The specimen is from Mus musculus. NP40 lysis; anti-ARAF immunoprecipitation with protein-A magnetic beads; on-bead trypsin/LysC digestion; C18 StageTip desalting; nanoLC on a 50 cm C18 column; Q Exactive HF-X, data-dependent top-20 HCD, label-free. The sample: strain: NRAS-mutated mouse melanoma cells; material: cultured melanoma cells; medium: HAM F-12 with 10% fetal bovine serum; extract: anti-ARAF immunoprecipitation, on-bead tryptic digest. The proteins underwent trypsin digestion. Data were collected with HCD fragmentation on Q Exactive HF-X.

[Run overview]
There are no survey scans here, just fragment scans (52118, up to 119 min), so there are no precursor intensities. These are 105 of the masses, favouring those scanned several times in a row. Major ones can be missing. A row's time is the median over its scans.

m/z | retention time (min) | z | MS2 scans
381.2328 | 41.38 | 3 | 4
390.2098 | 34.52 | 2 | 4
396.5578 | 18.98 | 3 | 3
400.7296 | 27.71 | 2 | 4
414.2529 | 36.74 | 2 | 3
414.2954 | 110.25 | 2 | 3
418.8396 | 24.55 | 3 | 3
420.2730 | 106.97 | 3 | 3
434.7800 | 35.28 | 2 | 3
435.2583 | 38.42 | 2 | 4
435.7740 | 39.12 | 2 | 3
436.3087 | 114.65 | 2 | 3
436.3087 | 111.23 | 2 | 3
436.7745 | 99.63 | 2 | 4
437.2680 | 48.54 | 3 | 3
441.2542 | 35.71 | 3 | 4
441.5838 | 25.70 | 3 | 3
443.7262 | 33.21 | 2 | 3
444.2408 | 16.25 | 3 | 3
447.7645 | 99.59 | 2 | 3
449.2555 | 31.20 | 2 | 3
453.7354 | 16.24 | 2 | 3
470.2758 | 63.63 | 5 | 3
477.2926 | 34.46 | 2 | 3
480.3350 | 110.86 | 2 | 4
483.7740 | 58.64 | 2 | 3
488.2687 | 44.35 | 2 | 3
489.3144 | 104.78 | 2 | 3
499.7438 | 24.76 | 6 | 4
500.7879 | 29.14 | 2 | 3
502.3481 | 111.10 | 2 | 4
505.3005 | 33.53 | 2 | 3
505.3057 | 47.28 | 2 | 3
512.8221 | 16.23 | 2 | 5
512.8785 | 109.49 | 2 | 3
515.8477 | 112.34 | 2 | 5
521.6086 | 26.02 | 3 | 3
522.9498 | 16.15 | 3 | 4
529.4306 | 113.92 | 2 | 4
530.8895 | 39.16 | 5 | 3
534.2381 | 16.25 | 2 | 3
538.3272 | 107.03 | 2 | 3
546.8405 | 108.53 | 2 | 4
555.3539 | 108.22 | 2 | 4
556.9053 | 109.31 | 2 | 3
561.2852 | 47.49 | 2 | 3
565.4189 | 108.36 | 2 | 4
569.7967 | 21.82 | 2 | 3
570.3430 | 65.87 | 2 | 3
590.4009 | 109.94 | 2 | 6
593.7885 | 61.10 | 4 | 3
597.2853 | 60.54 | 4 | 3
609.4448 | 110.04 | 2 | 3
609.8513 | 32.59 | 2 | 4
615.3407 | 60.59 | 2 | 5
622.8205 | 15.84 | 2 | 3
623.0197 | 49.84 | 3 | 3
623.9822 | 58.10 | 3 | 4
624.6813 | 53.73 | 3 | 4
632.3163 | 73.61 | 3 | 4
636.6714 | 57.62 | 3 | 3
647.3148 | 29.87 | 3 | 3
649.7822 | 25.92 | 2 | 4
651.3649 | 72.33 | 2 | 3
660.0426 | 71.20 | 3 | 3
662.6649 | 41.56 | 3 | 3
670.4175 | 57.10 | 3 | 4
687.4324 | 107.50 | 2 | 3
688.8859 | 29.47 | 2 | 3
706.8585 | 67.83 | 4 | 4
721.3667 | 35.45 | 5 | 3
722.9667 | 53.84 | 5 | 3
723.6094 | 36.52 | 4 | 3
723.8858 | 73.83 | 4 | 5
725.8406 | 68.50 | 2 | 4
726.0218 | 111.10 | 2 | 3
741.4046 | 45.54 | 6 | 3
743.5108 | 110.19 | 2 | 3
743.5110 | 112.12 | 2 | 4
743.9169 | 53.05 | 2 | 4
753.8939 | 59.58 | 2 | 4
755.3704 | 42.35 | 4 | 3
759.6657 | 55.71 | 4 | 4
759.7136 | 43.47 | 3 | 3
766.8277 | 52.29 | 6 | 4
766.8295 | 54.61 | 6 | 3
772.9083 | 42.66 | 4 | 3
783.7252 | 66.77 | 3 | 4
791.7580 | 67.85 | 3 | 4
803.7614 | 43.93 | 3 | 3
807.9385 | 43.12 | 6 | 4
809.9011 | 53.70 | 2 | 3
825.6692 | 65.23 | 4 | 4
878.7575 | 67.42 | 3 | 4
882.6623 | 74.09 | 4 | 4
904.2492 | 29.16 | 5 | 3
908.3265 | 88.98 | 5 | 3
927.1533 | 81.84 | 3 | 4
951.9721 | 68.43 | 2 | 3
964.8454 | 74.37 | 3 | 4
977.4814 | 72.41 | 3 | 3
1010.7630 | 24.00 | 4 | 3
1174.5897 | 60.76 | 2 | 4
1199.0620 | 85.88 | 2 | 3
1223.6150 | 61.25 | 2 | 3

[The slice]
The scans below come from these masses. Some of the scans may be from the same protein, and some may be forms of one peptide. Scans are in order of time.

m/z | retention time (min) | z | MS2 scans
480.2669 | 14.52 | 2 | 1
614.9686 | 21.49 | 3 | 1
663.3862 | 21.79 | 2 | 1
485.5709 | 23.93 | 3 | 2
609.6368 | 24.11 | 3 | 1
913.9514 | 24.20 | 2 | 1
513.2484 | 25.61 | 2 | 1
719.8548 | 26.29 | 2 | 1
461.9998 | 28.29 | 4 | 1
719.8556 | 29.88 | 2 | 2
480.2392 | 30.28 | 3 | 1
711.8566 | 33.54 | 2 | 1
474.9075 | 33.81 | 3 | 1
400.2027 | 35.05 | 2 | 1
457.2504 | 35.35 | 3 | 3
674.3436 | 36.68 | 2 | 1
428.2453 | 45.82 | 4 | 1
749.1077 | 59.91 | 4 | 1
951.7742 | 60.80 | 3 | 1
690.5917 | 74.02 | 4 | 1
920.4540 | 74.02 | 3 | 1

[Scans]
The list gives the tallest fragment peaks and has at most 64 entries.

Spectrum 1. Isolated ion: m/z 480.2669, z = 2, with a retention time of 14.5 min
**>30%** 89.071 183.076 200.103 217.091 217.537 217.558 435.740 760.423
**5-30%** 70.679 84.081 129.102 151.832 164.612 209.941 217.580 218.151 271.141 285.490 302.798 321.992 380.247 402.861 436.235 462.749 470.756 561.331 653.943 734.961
Assigned peaks:
y2 +AK	218.151
y5 +SQK	561.331
y7 +AQ	760.423
b2 +AQ	200.103
b3 +A	271.141
y1-H2O	129.102
y8-H2O 2+	435.740
y8-NH3 2+	436.235
b2-NH3	183.076
imm K-NH3	84.081
Peptide call: AQAQSQKAK (95%)

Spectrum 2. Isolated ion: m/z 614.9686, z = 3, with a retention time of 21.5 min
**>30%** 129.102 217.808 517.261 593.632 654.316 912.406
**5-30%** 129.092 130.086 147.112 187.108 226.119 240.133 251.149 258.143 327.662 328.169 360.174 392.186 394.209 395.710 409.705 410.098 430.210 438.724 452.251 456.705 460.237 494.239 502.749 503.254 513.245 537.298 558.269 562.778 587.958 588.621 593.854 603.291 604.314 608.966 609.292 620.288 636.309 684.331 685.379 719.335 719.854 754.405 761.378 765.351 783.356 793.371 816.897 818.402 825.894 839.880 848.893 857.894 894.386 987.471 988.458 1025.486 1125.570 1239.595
Assigned peaks:
y1 +K	147.112
y4 +PSE	460.237
y5 +G	517.261
y6 +H	654.316
y6 2+	327.662
y7 +E	783.356
y7 2+	392.186
y8 +E	912.406
y8 2+	456.705
y9 +I	1025.486
y9 2+	513.245
y10 2+ +V	562.778
y11 +D	1239.595
y11 2+	620.288
y12 2+ +K	684.331
y13 2+ +A	719.854
y14 2+ +M[Oxidation]	793.371
y15 2+ +E	857.894
b2 +KE	258.143
b5 +M[Oxidation]AK	604.314
b6 +D	719.335
b6 2+	360.174
b7 +V	818.402
b7 2+	409.705
b15 2+	848.893
y1-H2O	129.102
y1-NH3	130.086
y6-H2O	636.309
y7-H2O	765.351
y8-H2O	894.386
y14-CH4SO 2+	761.378
y15-CH4SO 2+	825.894
b2-H2O	240.133
b7-CH4SO	754.405
b10-CH4SO	1125.570
b15-H2O 2+	839.880
prec-CH4SO 3+	593.632
prec-H2O 3+	608.966
prec-NH3 3+	609.292
Peptide call: KEM[Oxidation]AKDVIEEHGPSEK (99%)

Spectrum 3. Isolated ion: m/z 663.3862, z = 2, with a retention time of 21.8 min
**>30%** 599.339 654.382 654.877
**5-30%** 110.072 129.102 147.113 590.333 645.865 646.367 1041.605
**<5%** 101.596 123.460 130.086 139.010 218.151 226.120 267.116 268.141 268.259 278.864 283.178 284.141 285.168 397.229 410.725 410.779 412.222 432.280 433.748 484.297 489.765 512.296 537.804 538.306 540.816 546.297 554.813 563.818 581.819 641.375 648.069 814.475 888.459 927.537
Assigned peaks:
y1 +K	147.113
y2 +A	218.151
y4 +TL	432.280
y7 +PRE	814.475
y9 +NL	1041.605
b2 +QR	285.168
b4 +NL	512.296
b9 2+	554.813
b10 2+ +A	590.333
y1-H2O	129.102
y1-NH3	130.086
b2-NH3	268.141
b8-NH3 2+	489.765
b9-NH3 2+	546.297
b10-NH3 2+	581.819
a4	484.297
prec-H2O 2+	654.382
prec-NH3 2+	654.877
Peptide call: QRNLPRETLAK (99%)

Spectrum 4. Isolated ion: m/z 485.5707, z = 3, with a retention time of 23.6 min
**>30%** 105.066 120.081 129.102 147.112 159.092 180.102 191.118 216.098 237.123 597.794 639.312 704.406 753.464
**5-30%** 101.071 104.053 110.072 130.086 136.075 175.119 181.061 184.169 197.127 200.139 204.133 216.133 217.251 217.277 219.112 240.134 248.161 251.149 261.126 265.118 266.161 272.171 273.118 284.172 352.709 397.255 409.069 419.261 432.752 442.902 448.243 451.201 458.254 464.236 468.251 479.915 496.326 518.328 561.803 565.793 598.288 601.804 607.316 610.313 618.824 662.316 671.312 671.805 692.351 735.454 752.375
Assigned peaks:
y1 +K	147.112
y2 +T	248.161
y4 +EA	448.243
y10 2+	597.794
y11 2+ +M[Oxidation]	671.312
b2 +LM[Oxidation]	261.126
y1-H2O	129.102
y1-NH3	130.086
y10-CH4SO 2+	565.793
y11-CH4SO 2+	639.312
y11-H2O 2+	662.316
b2-CH4SO	197.127
prec-CH4SO 3+	464.236
imm M	104.053
Peptide call: LM[Oxidation]LM[Oxidation]SRNEEATK (90%)
Another precursor seems to contribute: TYWVSKGK [z=2] - y2 204.133, b2 265.118, y4 419.261, b3 451.201, y5 518.328, y6 704.406

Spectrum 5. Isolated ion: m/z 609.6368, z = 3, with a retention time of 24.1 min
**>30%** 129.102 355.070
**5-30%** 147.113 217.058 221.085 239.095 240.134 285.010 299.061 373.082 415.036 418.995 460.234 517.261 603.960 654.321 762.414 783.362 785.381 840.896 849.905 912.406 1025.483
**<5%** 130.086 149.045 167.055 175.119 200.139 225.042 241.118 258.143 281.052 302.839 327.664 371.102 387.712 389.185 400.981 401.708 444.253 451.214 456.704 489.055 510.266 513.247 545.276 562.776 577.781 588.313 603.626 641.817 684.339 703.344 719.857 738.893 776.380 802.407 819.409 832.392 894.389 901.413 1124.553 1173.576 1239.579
Compared with scan 2, this peptide measures about 16.00 Da lighter. The peaks in common include scan 2's y7, y8, y8 2+, y9, y9 2+, y10 2+, y11 and y13 2+. Moved by the same mass, divided by the ion's charge: that scan's b5 to 588.313, b6 to 703.344, b7 to 802.407, b7 2+ to 401.708, b15 2+ to 840.896.
Assigned peaks:
y1 +K	147.113
y4 +PSE	460.234
y5 +G	517.261
y6 +H	654.321
y6 2+	327.664
y7 +E	783.362
y8 +E	912.406
y8 2+	456.704
y9 +I	1025.483
y9 2+	513.247
y10 +V	1124.553
y10 2+	562.776
y11 +D	1239.579
y13 2+ +AK	719.857
y14 2+ +M	785.381
y15 2+ +E	849.905
b2 +KE	258.143
b3 +M	389.185
b5 +AK	588.313
b6 +D	703.344
b7 +V	802.407
b7 2+	401.708
b10 +IEE	1173.576
b12 2+ +HG	684.339
b14 2+ +PS	776.380
b15 2+ +E	840.896
y1-H2O	129.102
y1-NH3	130.086
y8-H2O	894.389
b2-H2O	240.134
b2-NH3	241.118
b15-NH3 2+	832.392
prec-H2O 3+	603.626
prec-NH3 3+	603.960
Peptide call: KEMAKDVIEEHGPSEK (99%)

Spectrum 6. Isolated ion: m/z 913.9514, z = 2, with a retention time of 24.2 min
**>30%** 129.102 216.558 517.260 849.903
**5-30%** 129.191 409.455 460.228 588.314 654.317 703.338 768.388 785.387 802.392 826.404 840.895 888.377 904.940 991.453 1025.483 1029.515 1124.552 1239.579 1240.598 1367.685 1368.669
The same neutral mass as scan 5, in a different charge state and at about the same time. The peaks in common include that scan's b15 2+, y5, y6, y9, y10, y11, y14 2+ and y15 2+.
Assigned peaks:
y5	517.260
y6 +H	654.317
y9 +IEE	1025.483
y10 +V	1124.552
y11 +D	1239.579
y14 2+ +MAK	785.387
y15 2+ +E	849.903
b5	588.314
b6 +D	703.338
b15 2+	840.895
y1-H2O	129.102
prec-H2O 2+	904.940
Peptide call: KEMAKDVIEEHGPSEK (99%)

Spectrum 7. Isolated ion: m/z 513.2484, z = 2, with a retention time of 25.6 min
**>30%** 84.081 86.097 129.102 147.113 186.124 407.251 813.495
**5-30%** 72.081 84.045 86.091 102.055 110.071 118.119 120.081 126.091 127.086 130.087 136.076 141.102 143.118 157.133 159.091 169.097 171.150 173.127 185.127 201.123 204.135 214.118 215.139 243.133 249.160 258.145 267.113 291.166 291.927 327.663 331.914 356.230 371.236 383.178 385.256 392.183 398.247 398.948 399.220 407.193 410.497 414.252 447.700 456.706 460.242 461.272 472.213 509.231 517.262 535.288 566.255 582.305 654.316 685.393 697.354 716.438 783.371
Compared with scan 5, the neutral mass is about 801.41 Da lighter. The peaks in common include scan 5's y1, y4, y5, y6, y6 2+, y7 and y8 2+.
Assigned peaks:
y1 +K	147.113
y4 +PSE	460.242
y5 +G	517.262
y6 +H	654.316
y6 2+	327.663
y7 +E	783.371
y7 2+	392.183
y8 2+ +E	456.706
b2 +IE	243.133
b4 +EH	509.231
b5 +G	566.255
y1-H2O	129.102
y1-NH3	130.087
y2-H2O	258.145
y7-H2O 2+	383.178
y8-H2O 2+	447.700
a2	215.139
imm E-H2O	84.045
imm K-NH3	84.081
imm L/I	86.097
imm E	102.055
imm H	110.071
Peptide call: IEEHGPSEK (99%)

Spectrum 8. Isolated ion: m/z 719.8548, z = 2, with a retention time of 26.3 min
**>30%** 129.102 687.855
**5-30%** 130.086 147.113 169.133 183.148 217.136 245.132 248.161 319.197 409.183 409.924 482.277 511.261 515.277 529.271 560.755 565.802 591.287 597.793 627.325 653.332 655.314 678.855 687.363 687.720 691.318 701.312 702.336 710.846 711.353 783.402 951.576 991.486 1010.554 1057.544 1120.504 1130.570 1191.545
Compared with scan 4, this peptide measures about 16.00 Da lighter. Shared peaks include that scan's y1, y2 and y10 2+. Moved by the same mass: that scan's b2 to 245.132.
Assigned peaks:
y1 +K	147.113
y2 +T	248.161
y3 +A	319.197
y6 +NEE	691.318
y10 2+	597.793
b2 +LM	245.132
b9	1120.504
b9 2+	560.755
b10 +A	1191.545
y1-H2O	129.102
y1-NH3	130.086
a2	217.136
prec-CH4SO 2+	687.855
prec-H2O 2+	710.846
prec-H2O 2+ 13C	711.353
Peptide call: LMLM[Oxidation]SRNEEATK (99%)

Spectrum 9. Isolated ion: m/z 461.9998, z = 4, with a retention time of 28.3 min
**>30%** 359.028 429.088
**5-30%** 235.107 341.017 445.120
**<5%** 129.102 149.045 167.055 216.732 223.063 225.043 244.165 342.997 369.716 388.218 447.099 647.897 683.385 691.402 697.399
Assigned peaks:
y4	388.218
y11 2+	647.897
y12 2+ +S	691.402
y1-H2O	129.102
a2	235.107
Peptide call: DFSNSPLHRFKKPGSK (60%); alternatively none of these (40%)

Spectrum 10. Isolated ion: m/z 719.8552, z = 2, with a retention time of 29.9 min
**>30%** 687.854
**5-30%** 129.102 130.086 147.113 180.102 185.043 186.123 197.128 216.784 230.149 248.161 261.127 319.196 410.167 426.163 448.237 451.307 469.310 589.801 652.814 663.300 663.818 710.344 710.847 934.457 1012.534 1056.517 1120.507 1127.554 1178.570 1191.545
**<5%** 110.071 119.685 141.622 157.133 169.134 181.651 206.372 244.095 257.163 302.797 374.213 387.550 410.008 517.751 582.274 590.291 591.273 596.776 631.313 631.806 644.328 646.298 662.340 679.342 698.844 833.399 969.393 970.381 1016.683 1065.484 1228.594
The same precursor as scan 8, but 4 min later. A modification may sit on another residue here, which would move the fragments between the two sites. Shared peaks include scan 8's b9, b10, y1, y2 and y3.
Assigned peaks:
y1 +K	147.113
y2 +T	248.161
y3 +A	319.196
y4 +E	448.237
y8	934.457
y9 +M	1065.484
y10 +L	1178.570
y10 2+	589.801
y11 2+ +M[Oxidation]	663.300
b2 +LM[Oxidation]	261.127
b3 +L	374.213
b9	1120.507
b10 +A	1191.545
y1-H2O	129.102
y1-NH3	130.086
y2-H2O	230.149
y11-CH4SO 2+	631.313
b2-CH4SO	197.128
b9-CH4SO	1056.517
b10-CH4SO	1127.554
b11-CH4SO	1228.594
prec-CH4SO 2+	687.854
prec-H2O 2+	710.847
Peptide call: LM[Oxidation]LMSRNEEATK (99%)

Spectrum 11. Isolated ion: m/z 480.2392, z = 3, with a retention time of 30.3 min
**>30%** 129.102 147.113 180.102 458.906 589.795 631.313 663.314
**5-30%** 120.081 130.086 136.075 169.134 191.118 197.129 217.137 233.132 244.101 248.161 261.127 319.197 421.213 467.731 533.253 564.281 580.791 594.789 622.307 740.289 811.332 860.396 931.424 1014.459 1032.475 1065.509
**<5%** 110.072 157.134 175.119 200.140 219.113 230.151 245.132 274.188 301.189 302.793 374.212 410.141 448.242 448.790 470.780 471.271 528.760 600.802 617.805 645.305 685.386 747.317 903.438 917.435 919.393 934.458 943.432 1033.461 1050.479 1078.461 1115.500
The same neutral mass as scan 10, in a different charge state and at about the same time. Shared peaks include that scan's b3, y1, y2, y3, y4, y8, y10 2+ and y11 2+.
Assigned peaks:
y1 +K	147.113
y2 +T	248.161
y3 +A	319.197
y4 +E	448.242
y8	934.458
y8 2+	467.731
y9 +M	1065.509
y9 2+	533.253
y10 2+ +L	589.795
y11 2+ +M[Oxidation]	663.314
b2 +LM[Oxidation]	261.127
b3 +L	374.212
y1-H2O	129.102
y1-NH3	130.086
y2-H2O	230.151
y3-H2O	301.189
y8-NH3	917.435
y10-H2O 2+	580.791
y11-CH4SO 2+	631.313
b2-CH4SO	197.129
a2	233.132
prec-CH4SO 3+	458.906
LM-CO internal	217.137
LM internal	245.132
Peptide call: LM[Oxidation]LMSRNEEATK (99%)

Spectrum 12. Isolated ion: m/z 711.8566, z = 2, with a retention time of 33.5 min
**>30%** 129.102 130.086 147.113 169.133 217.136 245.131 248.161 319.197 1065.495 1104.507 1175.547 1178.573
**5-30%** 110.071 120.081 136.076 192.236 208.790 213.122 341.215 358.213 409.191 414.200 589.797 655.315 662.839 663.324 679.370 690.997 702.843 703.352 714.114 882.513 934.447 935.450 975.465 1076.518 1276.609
Relative to scan 8, this peptide measures about 16.00 Da lighter. Recurring here: scan 8's b2, y1, y2 and y3. Shifted by that mass, divided by the ion's charge: that scan's b9 to 1104.507, b10 to 1175.547, y10 2+ to 589.797.
Assigned peaks:
y1 +K	147.113
y2 +T	248.161
y3 +A	319.197
y8	934.447
y9 +M	1065.495
y10 +L	1178.573
y10 2+	589.797
y11 2+ +M	655.315
b2 +LM	245.131
b3 +L	358.213
b8	975.465
b9 +E	1104.507
b10 +A	1175.547
b11 +T	1276.609
y1-H2O	129.102
y1-NH3	130.086
a2	217.136
a9	1076.518
prec-H2O 2+	702.843
prec-NH3 2+	703.352
y8 13C	935.450
Peptide call: LMLMSRNEEATK (99%)

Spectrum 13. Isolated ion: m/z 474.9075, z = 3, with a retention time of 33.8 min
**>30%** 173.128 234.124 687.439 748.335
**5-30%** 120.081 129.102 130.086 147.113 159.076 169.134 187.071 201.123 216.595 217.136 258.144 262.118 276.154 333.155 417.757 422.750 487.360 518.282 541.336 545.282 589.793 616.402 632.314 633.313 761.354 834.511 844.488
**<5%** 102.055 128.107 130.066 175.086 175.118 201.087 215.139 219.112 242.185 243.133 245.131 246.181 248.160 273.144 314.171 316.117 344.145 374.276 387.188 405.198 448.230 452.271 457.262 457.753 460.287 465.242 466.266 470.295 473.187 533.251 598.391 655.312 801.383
Same neutral mass as scan 12, at another charge and at about the same time. Recurring here: scan 12's b2, y1, y2, y10 2+ and y11 2+.
Assigned peaks:
y1 +K	147.113
y2 +T	248.160
y9 2+	533.251
y10 2+ +L	589.793
y11 2+ +M	655.312
b2 +LM	245.131
y1-H2O	129.102
y1-NH3	130.086
a2	217.136
imm E	102.055
Peptide call: LMLMSRNEEATK (90%)

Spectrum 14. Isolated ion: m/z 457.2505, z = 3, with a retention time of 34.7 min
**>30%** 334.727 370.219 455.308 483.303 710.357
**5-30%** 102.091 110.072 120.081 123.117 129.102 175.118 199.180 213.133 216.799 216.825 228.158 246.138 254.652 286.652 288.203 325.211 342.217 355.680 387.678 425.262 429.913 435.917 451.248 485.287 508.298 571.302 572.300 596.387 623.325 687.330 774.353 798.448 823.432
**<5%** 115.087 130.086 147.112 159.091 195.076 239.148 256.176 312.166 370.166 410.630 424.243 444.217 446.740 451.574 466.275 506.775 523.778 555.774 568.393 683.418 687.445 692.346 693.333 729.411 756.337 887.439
Assigned peaks:
y1 +R	175.118
y2 +L	288.203
y3 +H	425.262
y3 2+	213.133
y4 +M[Oxidation]	572.300
y4 2+	286.652
y5 +D	687.330
y6 +S	774.353
y6 2+	387.678
y7 +L	887.439
y7 2+	444.217
b2 +RV	256.176
b3 +N	370.219
b4 +I	483.303
b5 +L	596.387
b6 +S	683.418
b6 2+	342.217
b7 +D	798.448
y4-CH4SO	508.298
y4-CH4SO 2+	254.652
y5-CH4SO	623.325
y6-CH4SO	710.357
y6-H2O	756.337
y6-CH4SO 2+	355.680
b2-NH3	239.148
b2-NH3 2+	120.081
b4-NH3	466.275
a4	455.308
a5	568.393
prec-CH4SO 3+	435.917
prec-H2O 3+	451.248
prec-NH3 3+	451.574
imm H	110.072
Peptide call: RVNILSDM[Oxidation]HLR (99%)

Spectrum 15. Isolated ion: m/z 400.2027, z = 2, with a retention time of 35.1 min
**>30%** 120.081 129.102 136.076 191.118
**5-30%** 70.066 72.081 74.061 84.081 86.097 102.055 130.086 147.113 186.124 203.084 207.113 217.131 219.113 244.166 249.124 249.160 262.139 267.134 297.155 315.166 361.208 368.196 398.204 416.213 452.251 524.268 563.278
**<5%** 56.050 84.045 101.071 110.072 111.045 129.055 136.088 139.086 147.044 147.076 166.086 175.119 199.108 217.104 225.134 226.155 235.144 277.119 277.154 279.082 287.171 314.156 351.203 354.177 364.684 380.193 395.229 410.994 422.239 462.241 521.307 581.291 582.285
Assigned peaks:
y1 +F	166.086
y2 +T	267.134
y3 +K	395.229
y4 +G	452.251
y5 +E	581.291
y6 2+ +F	364.684
b2 +AF	219.113
y2-H2O	249.124
y5-H2O	563.278
a2	191.118
GKT internal	287.171
EGK-H2O internal	297.155
EGK internal	315.166
EGKT internal	416.213
imm T	74.061
imm E-H2O	84.045
imm K-NH3	84.081
imm E	102.055
imm F	120.081
Peptide call: AFEGKTF (99%)

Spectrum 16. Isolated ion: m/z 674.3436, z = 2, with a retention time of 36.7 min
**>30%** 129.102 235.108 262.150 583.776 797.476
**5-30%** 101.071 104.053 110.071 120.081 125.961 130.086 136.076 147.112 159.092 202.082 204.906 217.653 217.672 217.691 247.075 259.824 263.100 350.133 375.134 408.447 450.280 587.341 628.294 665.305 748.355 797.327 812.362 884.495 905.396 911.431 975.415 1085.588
Assigned peaks:
y1 +K	147.112
y3 +RF	450.280
y4 +H	587.341
y6 +PL	797.476
y7 +S	884.495
y9 +SN	1085.588
b2 +DF	263.100
b3 +S	350.133
y1-H2O	129.102
y1-NH3	130.086
a2	235.108
imm H	110.071
imm F	120.081
Peptide call: DFSNSPLHRFK (99%)

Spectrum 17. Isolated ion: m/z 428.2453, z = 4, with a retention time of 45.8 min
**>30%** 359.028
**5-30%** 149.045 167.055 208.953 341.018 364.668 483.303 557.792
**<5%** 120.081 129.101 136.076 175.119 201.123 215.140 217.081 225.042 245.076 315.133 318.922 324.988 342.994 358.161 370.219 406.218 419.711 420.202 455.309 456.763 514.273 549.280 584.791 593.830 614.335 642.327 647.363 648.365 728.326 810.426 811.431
Relative to scan 14, the neutral mass is about 340.22 Da heavier. Recurring here: that scan's b3, b4 and y1. Moved by the same mass, divided by the ion's charge: scan 14's y4 2+ to 456.763 (y7 2+ here), y6 2+ to 557.792 (y9 2+ here), y7 2+ to 614.335 (y10 2+ here).
Assigned peaks:
y1 +R	175.119
y7 2+	456.763
y8 2+ +D	514.273
y9 2+ +S	557.792
y10 2+ +L	614.335
b3 +RVN	370.219
b4 +I	483.303
y9-NH3 2+	549.280
b2-NH3 2+	120.081
a4	455.309
Peptide call: RVNILSDMHLRSIR (90%)

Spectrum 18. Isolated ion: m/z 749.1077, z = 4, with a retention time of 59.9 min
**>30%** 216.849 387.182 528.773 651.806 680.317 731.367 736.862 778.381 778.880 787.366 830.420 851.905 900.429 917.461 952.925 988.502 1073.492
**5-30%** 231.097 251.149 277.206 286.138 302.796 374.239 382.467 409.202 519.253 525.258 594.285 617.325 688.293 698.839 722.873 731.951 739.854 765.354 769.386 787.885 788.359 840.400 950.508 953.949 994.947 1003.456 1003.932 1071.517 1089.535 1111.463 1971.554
Assigned peaks:
y4	374.239
y6 +EN	617.325
y7 +N	731.367
y9 +SV	917.461
y10 +A	988.502
b6 2+	387.182
b9 2+ +AVL	528.773
b10 2+ +M	594.285
b11 2+ +D	651.806
b12 2+ +G	680.317
b13 2+ +L	736.862
b14 3+ +T	525.258
b15 2+ +E	851.905
b17 2+ +SD	952.925
b18 2+ +T	1003.456
y9-NH3	900.429
b14-H2O 2+	778.381
b18-NH3 2+	994.947
b20-H2O 2+	1073.492
TE internal	231.097
DAV internal	286.138
b14-H2O 2+ 13C	778.880
Peptide call: RRTDEDAVLMDGLTESDTASVNENGLGK (99%)

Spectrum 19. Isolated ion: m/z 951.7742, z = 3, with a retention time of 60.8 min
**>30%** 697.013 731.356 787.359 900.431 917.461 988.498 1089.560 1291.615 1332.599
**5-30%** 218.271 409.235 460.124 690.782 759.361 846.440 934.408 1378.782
Against scan 18, this peptide measures about 140.10 Da lighter. Shared peaks include that scan's y7, y9 and y10.
Assigned peaks:
y7	731.356
y9 +SV	917.461
y10 +A	988.498
y11 +T	1089.560
y13 +SD	1291.615
b7	787.359
b8 +L	900.431
b12	1332.599
a7	759.361
Peptide call: RTDEDAVLM[Oxidation]DGLTESDTASVNENGLGK (90%)

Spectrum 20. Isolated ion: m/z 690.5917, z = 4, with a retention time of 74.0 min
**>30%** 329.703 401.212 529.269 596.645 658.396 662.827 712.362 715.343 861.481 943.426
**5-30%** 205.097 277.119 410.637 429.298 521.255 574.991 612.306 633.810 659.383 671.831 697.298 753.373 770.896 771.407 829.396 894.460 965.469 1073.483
Assigned peaks:
y3 +PER	401.212
y4 +Q	529.269
y5 +W	715.343
y6 +N	829.396
y7 +N	943.426
b2 +GF	205.097
b9 2+	521.255
b12 2+ +SLT	671.831
b14 2+ +VV	770.896
b11-H2O 2+	612.306
b12-H2O 2+	662.827
b13-H2O 2+	712.362
Peptide call: GFIKDVHEDSLTVVFENNWQPER (90%)

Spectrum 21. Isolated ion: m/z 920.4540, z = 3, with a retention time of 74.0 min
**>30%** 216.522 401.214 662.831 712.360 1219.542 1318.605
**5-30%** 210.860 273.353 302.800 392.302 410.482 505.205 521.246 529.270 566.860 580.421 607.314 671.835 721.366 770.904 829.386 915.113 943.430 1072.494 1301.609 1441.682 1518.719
Same neutral mass as scan 20, at another charge and at about the same time. Shared peaks include scan 20's b9 2+, b12 2+, b14 2+, y3, y4, y6 and y7.
Assigned peaks:
y3 +PER	401.214
y4 +Q	529.270
y6 +NW	829.386
y7 +N	943.430
y8 +E	1072.494
y9 +F	1219.542
y10 +V	1318.605
y12 +TV	1518.719
b9 2+	521.246
b12 2+ +SLT	671.835
b13 2+ +V	721.366
b14 2+ +V	770.904
y10-NH3	1301.609
b12-H2O 2+	662.831
b13-H2O 2+	712.360
FENN internal	505.205
Peptide call: GFIKDVHEDSLTVVFENNWQPER (90%)

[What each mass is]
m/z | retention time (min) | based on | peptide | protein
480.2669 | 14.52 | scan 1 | AQAQSQKAK | Rpl34 (or a close relative)
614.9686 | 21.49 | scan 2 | KEM[Oxidation]AKDVIEEHGPSEK | Fxr1
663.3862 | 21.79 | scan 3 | QRNLPRETLAK | Fxr1
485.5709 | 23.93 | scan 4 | LM[Oxidation]LM[Oxidation]SRNEEATK | Fxr1
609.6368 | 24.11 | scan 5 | KEMAKDVIEEHGPSEK | Fxr1
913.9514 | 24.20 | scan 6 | KEMAKDVIEEHGPSEK | Fxr1
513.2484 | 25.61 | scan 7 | IEEHGPSEK | Fxr1
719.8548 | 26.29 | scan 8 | LMLM[Oxidation]SRNEEATK | Fxr1
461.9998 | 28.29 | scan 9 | DFSNSPLHRFKKPGSK (uncertain) | Ptbp3, if the peptide is right
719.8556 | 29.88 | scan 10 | LM[Oxidation]LMSRNEEATK | Fxr1
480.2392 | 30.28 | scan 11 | LM[Oxidation]LMSRNEEATK | Fxr1
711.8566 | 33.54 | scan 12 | LMLMSRNEEATK | Fxr1
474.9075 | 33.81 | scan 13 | LMLMSRNEEATK | Fxr1
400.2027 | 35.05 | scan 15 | AFEGKTF | Ogdhl
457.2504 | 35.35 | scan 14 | RVNILSDM[Oxidation]HLR | Fxr1
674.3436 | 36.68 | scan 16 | DFSNSPLHRFK | Ptbp3
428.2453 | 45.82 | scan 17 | RVNILSDMHLRSIR | Fxr1
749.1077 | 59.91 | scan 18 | RRTDEDAVLMDGLTESDTASVNENGLGK | a variant or close relative of Fxr1
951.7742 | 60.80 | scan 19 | RTDEDAVLM[Oxidation]DGLTESDTASVNENGLGK | a variant or close relative of Fxr1
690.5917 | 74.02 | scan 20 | GFIKDVHEDSLTVVFENNWQPER | Fxr1
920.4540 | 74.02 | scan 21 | GFIKDVHEDSLTVVFENNWQPER | Fxr1

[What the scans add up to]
- Scans 2, 3, 4, 5, 6, 7, 8, 10, 11, 12, 13, 14, 17, 18, 19, 20 and 21: 9 peptides of RNA-binding protein FXR1 (Fxr1, Q61584) or of its close relatives.